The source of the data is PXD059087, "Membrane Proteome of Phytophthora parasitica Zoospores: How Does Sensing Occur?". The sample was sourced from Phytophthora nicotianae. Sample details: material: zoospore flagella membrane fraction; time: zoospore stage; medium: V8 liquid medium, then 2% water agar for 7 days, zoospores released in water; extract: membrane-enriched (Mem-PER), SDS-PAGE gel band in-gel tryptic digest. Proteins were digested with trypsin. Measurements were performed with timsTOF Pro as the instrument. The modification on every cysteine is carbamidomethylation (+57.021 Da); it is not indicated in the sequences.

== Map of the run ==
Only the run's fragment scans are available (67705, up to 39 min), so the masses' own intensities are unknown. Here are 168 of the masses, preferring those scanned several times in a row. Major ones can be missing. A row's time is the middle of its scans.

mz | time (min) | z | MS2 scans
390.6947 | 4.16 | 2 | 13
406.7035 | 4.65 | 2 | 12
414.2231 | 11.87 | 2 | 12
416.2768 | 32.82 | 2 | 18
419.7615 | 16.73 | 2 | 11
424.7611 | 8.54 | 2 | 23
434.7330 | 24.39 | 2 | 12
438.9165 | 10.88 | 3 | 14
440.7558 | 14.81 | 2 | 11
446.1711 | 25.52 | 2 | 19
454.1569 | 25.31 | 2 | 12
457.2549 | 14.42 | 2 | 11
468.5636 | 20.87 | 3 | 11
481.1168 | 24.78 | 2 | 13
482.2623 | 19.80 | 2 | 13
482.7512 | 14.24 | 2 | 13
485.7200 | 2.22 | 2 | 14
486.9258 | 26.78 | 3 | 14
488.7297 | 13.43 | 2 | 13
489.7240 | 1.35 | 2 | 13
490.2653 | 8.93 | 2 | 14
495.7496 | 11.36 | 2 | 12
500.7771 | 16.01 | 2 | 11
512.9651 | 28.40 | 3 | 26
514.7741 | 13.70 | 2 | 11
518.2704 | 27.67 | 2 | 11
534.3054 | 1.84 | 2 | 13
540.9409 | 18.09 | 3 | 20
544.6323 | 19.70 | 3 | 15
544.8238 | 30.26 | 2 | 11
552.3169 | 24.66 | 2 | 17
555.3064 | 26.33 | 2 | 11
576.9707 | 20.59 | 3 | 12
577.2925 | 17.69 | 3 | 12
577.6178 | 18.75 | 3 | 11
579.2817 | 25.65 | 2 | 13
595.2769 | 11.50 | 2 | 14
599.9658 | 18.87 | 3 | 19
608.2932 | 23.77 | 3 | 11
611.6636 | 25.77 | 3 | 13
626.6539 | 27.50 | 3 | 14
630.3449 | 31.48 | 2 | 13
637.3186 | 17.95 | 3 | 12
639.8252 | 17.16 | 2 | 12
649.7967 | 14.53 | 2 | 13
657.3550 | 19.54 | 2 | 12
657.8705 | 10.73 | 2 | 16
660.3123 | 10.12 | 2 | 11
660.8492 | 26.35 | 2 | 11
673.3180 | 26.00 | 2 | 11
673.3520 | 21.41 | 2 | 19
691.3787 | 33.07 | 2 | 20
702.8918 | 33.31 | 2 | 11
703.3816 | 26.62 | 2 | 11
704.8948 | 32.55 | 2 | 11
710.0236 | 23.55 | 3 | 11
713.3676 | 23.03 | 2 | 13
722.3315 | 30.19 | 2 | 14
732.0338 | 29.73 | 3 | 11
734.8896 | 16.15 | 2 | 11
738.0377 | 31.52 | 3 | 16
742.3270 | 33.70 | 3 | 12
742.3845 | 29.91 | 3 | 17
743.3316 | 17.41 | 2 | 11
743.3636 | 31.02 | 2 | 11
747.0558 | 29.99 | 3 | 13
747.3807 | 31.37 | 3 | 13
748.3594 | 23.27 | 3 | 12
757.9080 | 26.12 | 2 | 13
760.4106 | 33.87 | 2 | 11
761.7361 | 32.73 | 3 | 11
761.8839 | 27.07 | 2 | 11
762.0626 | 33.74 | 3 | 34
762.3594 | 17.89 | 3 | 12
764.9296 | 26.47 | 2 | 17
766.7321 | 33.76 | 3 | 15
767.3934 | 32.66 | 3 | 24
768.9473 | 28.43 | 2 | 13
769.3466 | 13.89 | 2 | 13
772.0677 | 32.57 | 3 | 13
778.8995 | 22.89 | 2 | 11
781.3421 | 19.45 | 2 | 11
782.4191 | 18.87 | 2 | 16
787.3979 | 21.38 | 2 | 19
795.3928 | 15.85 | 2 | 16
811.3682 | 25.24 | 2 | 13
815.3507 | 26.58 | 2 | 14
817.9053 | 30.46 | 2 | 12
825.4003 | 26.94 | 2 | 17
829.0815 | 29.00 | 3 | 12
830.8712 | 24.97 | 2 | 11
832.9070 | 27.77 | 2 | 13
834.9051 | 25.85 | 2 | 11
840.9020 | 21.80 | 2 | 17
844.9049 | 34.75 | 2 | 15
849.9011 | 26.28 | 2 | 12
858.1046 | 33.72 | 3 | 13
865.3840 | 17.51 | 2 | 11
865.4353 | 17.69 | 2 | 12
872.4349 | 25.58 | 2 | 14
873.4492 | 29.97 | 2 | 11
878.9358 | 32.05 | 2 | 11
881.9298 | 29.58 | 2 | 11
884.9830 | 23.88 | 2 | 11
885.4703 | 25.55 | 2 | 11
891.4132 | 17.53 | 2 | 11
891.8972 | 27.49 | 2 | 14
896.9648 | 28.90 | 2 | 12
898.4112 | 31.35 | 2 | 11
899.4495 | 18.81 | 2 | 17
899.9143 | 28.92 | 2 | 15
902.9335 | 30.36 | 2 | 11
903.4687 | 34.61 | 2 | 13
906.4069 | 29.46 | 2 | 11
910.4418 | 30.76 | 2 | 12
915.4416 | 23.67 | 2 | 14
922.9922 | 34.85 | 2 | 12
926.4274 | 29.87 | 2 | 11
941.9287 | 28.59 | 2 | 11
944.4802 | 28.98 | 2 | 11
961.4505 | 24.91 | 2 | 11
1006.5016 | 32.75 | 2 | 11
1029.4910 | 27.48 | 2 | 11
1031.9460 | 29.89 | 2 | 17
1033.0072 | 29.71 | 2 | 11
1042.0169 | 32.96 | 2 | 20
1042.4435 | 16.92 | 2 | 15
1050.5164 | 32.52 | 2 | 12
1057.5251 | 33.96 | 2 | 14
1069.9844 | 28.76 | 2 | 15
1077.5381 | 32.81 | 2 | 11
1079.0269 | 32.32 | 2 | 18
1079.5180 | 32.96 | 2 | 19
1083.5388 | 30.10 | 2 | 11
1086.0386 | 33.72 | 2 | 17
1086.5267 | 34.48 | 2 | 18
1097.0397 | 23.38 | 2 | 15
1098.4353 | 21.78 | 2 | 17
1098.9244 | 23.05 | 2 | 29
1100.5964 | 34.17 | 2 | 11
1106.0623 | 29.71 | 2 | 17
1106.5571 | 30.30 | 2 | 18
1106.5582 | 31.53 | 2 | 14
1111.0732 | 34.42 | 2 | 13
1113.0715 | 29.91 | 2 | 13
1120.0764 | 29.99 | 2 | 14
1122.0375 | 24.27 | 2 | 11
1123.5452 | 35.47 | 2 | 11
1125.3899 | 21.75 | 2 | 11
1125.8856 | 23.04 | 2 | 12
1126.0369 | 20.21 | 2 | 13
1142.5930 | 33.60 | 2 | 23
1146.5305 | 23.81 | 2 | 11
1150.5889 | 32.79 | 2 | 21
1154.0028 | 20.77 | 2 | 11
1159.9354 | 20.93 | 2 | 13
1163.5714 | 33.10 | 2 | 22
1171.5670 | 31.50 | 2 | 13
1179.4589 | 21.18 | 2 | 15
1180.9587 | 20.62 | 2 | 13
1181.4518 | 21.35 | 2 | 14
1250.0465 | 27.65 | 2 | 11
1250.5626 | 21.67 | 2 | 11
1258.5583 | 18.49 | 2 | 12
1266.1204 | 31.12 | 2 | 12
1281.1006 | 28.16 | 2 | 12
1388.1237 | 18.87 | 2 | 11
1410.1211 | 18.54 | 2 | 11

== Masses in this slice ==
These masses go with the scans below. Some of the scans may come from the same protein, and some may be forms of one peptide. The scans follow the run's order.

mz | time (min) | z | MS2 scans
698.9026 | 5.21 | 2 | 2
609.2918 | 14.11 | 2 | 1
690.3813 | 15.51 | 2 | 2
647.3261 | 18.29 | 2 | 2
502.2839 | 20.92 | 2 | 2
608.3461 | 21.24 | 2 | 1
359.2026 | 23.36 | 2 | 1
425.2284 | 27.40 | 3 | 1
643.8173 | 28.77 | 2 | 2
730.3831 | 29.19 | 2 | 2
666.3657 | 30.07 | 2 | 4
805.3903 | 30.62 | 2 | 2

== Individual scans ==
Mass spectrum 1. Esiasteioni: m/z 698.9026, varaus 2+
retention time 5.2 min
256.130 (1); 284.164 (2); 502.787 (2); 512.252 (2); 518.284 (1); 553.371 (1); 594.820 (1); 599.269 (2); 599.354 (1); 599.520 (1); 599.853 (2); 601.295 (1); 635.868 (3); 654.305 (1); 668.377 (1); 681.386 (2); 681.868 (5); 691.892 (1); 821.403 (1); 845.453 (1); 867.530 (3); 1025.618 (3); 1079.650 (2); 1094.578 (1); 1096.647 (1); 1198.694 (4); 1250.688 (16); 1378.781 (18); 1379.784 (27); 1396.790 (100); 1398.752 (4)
Candidate: QATAGTASRPPVLK
How sure: 90%
Source protein: Uncharacterized protein (L916_00195, W2JW39)
Peak identities: 1396.790 [precursor], 1250.688 [b13], 1025.618 [y10], 512.252 [b6-H2O], 601.295 [b7], 599.354 [y12 2+], 1096.647 [y11], 553.371 [y5]

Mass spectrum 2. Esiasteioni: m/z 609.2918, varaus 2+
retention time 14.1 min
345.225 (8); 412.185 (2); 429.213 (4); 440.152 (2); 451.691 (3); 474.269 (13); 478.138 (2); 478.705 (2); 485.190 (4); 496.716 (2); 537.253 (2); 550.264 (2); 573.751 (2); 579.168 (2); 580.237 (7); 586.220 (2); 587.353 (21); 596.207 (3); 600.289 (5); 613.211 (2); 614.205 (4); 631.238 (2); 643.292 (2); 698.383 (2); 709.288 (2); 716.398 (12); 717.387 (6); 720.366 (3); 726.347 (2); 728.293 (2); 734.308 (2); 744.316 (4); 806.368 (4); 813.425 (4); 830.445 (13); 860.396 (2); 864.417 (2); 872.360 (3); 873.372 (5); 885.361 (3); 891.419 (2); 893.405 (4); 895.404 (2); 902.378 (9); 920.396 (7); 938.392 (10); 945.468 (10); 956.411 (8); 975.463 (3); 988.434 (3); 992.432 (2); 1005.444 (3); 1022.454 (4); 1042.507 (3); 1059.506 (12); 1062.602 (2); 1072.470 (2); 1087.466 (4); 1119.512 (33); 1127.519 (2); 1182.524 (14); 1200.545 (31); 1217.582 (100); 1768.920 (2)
Candidate: TGNDNELEGIR
How sure: 99%
Source protein: Uncharacterized protein (L916_00195, W2JW39)
Peak identities: 1217.582 [precursor], 587.353 [y5], 830.445 [y7], 474.269 [y4], 1059.506 [y9], 716.398 [y6], 945.468 [y8], 345.225 [y3], 600.289 [precursor-H2O 2+], 873.372 [b8], 614.205 [b6-NH3], 744.316 [b7], 813.425 [y7-NH3], 631.238 [b6], 698.383 [y6-H2O], 613.211 [b6-H2O], 550.264 [y10-NH3 2+]

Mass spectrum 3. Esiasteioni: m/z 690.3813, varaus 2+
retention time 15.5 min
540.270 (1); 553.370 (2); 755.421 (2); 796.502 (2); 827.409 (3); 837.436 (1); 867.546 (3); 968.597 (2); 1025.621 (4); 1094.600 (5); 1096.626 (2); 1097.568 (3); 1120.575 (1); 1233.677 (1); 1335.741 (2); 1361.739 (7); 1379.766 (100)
Against scan 1, the neutral mass is about 17.04 Da lighter. Recurring here: that scan's y5, y10 and y11.
Candidate: [Gln->pyro-Glu]-QATAGTASRPPVLK
How sure: 90%
Source protein: Uncharacterized protein (L916_00195, W2JW39)
Peak identities: 1379.766 [precursor], 1025.621 [y10], 827.409 [b9], 867.546 [y8], 968.597 [y9], 553.370 [y5], 1096.626 [y11], 796.502 [y7], 1120.575 [b12], 1233.677 [b13]

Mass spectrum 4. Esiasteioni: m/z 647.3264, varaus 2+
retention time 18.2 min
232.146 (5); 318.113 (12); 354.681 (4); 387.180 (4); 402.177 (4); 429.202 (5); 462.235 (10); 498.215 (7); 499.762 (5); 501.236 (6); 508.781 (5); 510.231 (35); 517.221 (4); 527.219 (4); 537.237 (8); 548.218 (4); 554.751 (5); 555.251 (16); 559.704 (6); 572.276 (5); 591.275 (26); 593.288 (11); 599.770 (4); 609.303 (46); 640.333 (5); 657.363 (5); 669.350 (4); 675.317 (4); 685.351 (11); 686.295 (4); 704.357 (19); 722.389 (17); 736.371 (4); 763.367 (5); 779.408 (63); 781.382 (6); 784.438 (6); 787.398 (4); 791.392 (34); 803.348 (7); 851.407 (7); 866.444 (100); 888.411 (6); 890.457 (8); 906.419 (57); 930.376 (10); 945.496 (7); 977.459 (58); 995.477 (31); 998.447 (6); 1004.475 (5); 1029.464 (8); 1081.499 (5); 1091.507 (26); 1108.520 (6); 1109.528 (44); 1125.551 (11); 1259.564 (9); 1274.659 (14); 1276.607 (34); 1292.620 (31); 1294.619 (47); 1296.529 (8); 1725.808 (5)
Candidate: AINESGIVYDGR
How sure: 99%
Source protein: Uncharacterized protein (L916_00195, W2JW39)
Peak identities: 866.444 [y8], 779.408 [y7], 977.459 [y9-H2O], 609.303 [y5], 1109.528 [y10], 510.231 [y4], 995.477 [y9], 1091.507 [y10-H2O], 722.389 [y6], 555.251 [b6-NH3], 685.351 [b7], 498.215 [b5-NH3], 784.438 [b8], 572.276 [b6], 657.363 [a7], 232.146 [y2]

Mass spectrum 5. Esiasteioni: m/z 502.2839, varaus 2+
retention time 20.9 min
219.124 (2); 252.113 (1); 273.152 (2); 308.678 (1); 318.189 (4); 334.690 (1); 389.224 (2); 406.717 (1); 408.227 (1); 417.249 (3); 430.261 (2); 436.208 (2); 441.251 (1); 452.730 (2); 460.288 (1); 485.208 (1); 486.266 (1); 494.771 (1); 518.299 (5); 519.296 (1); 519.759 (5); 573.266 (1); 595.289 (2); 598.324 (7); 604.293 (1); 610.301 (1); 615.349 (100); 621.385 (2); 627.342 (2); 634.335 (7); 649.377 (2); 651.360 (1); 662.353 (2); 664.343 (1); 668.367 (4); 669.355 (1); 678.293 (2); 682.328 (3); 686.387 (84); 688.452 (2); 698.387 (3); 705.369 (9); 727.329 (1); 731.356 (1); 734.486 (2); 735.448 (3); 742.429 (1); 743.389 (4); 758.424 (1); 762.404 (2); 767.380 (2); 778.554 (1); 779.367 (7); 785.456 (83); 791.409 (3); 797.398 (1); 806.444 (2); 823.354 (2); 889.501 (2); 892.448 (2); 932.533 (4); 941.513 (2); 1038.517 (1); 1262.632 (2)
Candidate: AFVAPTIER
How sure: 99%
Source protein: Uncharacterized protein (L916_00195, W2JW39)
Peak identities: 615.349 [y5], 686.387 [y6], 785.456 [y7], 598.324 [y5-NH3], 518.299 [y4], 668.367 [y6-H2O], 318.189 [b3], 932.533 [y8], 417.249 [y3], 389.224 [b4], 486.266 [b5], 669.355 [y6-NH3], 334.690 [y6-H2O 2+]

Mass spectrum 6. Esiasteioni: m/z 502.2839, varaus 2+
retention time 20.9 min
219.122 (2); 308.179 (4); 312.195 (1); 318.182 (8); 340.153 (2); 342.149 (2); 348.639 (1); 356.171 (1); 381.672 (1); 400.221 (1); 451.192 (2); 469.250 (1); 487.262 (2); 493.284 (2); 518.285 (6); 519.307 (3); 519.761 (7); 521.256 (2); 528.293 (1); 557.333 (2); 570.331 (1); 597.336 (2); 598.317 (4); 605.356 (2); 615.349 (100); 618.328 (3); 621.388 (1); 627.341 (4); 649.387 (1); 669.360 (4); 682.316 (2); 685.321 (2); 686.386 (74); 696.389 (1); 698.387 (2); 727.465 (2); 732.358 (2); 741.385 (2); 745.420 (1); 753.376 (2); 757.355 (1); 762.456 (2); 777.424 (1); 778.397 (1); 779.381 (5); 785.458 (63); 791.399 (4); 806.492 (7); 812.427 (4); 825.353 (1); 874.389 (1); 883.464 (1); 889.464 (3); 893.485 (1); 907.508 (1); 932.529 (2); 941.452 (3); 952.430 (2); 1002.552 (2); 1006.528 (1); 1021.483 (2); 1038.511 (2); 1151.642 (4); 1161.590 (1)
The same precursor as scan 5 and at about the same time. Recurring here: that scan's b3, y5, y6, y7 and y8.
Candidate: AFVAPTIER
How sure: 99%
Source protein: Uncharacterized protein (L916_00195, W2JW39)
Peak identities: 615.349 [y5], 686.386 [y6], 785.458 [y7], 318.182 [b3], 669.360 [y6-NH3], 308.179 [y5 2+], 598.317 [y5-NH3], 493.284 [precursor-H2O 2+], 597.336 [y5-H2O], 932.529 [y8], 400.221 [y3-NH3], 312.195 [internal-PTI]

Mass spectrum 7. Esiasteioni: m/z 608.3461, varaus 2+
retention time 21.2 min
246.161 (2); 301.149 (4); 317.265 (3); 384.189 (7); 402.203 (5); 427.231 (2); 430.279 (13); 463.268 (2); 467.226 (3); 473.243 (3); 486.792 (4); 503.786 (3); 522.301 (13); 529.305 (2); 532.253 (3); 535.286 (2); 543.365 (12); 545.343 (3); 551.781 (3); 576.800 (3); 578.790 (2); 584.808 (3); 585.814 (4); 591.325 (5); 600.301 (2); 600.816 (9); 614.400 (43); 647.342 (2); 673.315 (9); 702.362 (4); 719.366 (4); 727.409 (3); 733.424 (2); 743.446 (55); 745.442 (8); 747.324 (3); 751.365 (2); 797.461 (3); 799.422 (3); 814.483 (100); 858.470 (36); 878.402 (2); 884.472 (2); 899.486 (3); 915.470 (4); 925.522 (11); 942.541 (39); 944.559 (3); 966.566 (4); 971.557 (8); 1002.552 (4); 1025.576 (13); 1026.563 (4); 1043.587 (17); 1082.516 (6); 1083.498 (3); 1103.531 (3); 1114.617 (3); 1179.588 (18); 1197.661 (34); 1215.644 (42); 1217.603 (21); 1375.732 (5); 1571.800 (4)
Candidate: TATQAEALLAAR
How sure: 90%
Source protein: Uncharacterized protein (L916_00195, W2JW39)
Peak identities: 814.483 [y8], 743.446 [y7], 614.400 [y6], 942.541 [y9], 1043.587 [y10], 430.279 [y4], 1025.576 [y10-H2O], 522.301 [y10 2+], 543.365 [y5], 925.522 [y9-NH3], 673.315 [b7], 384.189 [b4-H2O], 402.203 [b4], 1026.563 [y10-NH3], 473.243 [b5], 797.461 [y8-NH3], 1114.617 [y11], 899.486 [b9]

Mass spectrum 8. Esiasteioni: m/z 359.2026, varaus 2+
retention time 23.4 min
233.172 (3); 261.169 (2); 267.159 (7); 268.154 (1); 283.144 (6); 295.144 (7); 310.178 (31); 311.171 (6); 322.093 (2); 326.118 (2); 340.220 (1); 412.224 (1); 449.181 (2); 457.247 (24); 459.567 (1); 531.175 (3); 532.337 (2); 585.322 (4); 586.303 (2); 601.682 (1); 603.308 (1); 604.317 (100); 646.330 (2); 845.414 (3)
Candidate: unassigned

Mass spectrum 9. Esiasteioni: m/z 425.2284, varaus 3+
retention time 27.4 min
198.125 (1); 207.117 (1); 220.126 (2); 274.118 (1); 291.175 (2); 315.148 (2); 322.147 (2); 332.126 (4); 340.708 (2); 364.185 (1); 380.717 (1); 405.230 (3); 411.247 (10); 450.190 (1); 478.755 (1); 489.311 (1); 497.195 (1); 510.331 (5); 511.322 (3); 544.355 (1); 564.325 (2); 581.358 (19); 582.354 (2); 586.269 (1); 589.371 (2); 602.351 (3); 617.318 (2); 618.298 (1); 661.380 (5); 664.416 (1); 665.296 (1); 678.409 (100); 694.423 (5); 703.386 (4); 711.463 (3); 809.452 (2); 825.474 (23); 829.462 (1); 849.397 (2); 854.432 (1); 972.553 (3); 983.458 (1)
Candidate: VDSFFPAVHVR
How sure: 99%
Source protein: Uncharacterized protein (L916_00195, W2JW39)
Peak identities: 678.409 [y6], 825.474 [y7], 581.358 [y5], 411.247 [y3], 661.380 [y6-NH3], 972.553 [y8], 564.325 [y5-NH3], 291.175 [y5 2+]

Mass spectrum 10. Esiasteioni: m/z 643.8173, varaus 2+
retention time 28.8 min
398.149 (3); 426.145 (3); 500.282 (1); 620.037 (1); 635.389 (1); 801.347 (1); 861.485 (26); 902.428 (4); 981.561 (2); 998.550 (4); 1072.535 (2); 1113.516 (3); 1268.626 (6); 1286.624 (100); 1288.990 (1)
Candidate: [Acetyl]-MDHPELYAIR
How sure: 90%
Source protein: Uncharacterized protein (L916_00195, W2JW39)
Peak identities: 1286.624 [precursor], 861.485 [y7], 998.550 [y8], 426.145 [b3], 398.149 [a3], 635.389 [y5]

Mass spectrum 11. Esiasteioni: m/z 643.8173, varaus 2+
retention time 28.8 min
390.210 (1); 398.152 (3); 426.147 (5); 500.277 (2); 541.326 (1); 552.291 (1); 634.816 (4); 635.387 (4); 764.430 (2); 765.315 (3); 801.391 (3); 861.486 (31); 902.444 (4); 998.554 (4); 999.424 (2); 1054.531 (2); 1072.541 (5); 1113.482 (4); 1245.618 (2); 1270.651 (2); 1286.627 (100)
Same precursor as scan 10 and at about the same time. Shared peaks include scan 10's b3, y5, y7 and y8.
Candidate: [Acetyl]-MDHPELYAIR
How sure: 99%
Source protein: Uncharacterized protein (L916_00195, W2JW39)
Peak identities: 1286.627 [precursor], 861.486 [y7], 426.147 [b3], 998.554 [y8], 635.387 [y5], 634.816 [precursor-H2O 2+], 765.315 [b6], 398.152 [a3], 764.430 [y6], 999.424 [b8]

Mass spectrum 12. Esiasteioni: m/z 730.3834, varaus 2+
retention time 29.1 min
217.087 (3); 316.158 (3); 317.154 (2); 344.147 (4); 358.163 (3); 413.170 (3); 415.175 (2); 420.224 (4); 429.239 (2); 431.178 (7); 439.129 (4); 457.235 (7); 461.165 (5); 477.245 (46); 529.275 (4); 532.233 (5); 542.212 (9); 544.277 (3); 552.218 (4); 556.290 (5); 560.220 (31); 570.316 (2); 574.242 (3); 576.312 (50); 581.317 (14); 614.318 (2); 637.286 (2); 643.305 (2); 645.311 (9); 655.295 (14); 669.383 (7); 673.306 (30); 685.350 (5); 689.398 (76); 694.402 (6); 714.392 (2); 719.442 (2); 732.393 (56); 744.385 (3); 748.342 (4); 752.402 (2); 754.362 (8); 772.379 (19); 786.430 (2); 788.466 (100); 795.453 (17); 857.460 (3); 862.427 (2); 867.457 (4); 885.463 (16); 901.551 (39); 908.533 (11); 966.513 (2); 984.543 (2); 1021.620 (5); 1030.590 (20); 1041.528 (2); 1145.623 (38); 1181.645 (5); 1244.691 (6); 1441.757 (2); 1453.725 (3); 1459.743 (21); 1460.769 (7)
Candidate: DYCLLTLPTHAR
How sure: 90%
Source protein: Uncharacterized protein (L916_00195, W2JW39)
Peak identities: 1459.743 [precursor], 795.453 [y7], 581.317 [y5], 908.533 [y8], 694.402 [y6], 1181.645 [y10], 1021.620 [y9], 439.129 [b3], 552.218 [b4], 748.342 [b6-H2O]
Probable co-eluting peptide: SEVDEIVLVGGSTR [z=2] - 420.224 [y4], 431.178 [b4], 477.245 [y5], 560.220 [b5], 576.312 [y6], 673.306 [b6], 689.398 [y7], 772.379 [b7], 788.466 [y8], 885.463 [b8], 901.551 [y9], 1030.590 [y10], 1145.623 [y11], 1244.691 [y12]

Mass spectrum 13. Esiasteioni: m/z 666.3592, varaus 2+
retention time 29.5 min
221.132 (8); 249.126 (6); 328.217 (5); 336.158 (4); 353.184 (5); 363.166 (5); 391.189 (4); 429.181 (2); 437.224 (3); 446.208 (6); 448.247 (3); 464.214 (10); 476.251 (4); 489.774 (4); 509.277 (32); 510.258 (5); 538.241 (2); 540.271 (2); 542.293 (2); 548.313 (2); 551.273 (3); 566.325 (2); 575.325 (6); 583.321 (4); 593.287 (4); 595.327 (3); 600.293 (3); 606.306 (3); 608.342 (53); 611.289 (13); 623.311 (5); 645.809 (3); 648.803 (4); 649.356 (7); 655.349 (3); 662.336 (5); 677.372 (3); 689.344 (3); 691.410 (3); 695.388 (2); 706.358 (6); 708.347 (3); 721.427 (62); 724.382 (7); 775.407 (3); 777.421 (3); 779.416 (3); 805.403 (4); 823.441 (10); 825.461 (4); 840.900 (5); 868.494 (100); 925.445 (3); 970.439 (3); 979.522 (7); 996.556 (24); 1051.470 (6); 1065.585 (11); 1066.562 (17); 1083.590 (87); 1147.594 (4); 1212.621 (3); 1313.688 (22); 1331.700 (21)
Candidate: TFSQFIVYQAK
How sure: 99%
Source protein: Uncharacterized protein (L916_00195, W2JW39)
Peak identities: 868.494 [y7], 1083.590 [y9], 721.427 [y6], 608.342 [y5], 509.277 [y4], 996.556 [y8], 1331.700 [precursor], 1066.562 [y9-NH3], 611.289 [b5], 1065.585 [y9-H2O], 464.214 [b4], 823.441 [b7], 221.132 [a2], 979.522 [y8-NH3], 724.382 [b6], 446.208 [b4-H2O], 249.126 [b2], 706.358 [b6-H2O], 363.166 [internal-FSQ], 336.158 [b3], 476.251 [internal-SQFI], 542.293 [y9 2+]

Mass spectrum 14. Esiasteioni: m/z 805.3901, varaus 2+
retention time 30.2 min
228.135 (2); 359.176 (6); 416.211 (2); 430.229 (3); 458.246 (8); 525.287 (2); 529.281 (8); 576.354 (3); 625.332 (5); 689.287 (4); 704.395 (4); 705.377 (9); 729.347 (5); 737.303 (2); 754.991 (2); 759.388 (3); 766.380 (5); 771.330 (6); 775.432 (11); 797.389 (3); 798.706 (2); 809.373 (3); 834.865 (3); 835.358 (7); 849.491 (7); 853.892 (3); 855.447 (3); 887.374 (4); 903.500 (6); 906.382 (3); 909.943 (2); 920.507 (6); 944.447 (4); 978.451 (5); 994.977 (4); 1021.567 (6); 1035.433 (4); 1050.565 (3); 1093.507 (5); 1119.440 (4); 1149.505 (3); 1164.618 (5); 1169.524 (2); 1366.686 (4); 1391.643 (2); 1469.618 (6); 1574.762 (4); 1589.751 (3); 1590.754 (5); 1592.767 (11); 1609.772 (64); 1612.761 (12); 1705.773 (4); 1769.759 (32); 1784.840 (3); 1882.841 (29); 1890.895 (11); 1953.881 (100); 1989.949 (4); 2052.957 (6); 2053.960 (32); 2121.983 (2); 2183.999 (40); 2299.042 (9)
Candidate: LSDEDFQAELSTVR
How sure: 90%
Source protein: Uncharacterized protein (AM587_10008098, A0A0W8DYR4)
Peak identities: 1609.772 [precursor], 775.432 [y7], 835.358 [b7], 903.500 [y8], 689.287 [b6-H2O], 1035.433 [b9], 704.395 [y6], 906.382 [b8], 1050.565 [y9], 1391.643 [y12-H2O]
Probable co-eluting peptide: LNMVAITQANAHM[Oxidation]LM[Oxidation]SDYEAR [z=3] - 228.135 [b2], 359.176 [b3], 458.246 [b4], 529.281 [b5], 1469.618 [y12], 1769.759 [y15], 1953.881 [y17], 2052.957 [y18], 2183.999 [y19]

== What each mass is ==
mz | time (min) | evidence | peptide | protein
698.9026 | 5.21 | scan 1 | QATAGTASRPPVLK | Uncharacterized protein (W2JW39)
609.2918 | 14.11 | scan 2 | TGNDNELEGIR | Uncharacterized protein (W2JW39)
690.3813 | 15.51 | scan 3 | [Gln->pyro-Glu]-QATAGTASRPPVLK | Uncharacterized protein (W2JW39)
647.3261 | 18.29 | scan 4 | AINESGIVYDGR | Uncharacterized protein (W2JW39)
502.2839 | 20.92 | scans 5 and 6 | AFVAPTIER | Uncharacterized protein (W2JW39)
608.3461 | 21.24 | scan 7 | TATQAEALLAAR | Uncharacterized protein (W2JW39)
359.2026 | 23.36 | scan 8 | not assigned | -
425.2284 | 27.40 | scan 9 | VDSFFPAVHVR | Uncharacterized protein (W2JW39)
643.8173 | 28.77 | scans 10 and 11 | [Acetyl]-MDHPELYAIR | Uncharacterized protein (W2JW39)
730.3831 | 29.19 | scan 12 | DYCLLTLPTHAR | Uncharacterized protein (W2JW39)
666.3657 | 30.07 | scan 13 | TFSQFIVYQAK | Uncharacterized protein (W2JW39)
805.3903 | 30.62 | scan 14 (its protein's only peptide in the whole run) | LSDEDFQAELSTVR | Uncharacterized protein (A0A0W8DYR4) (rests on one peptide)

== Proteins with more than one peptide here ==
- Scans 1, 2, 3, 4, 5, 6, 7, 9, 10, 11, 12 and 13: 9 peptides of Uncharacterized protein (L916_00195, W2JW39). These scans cover residues 1-10, 108-121, 185-206, 627-638, 746-754, 816-827, 1351-1361 and 1404-1415 of its 1726 residues.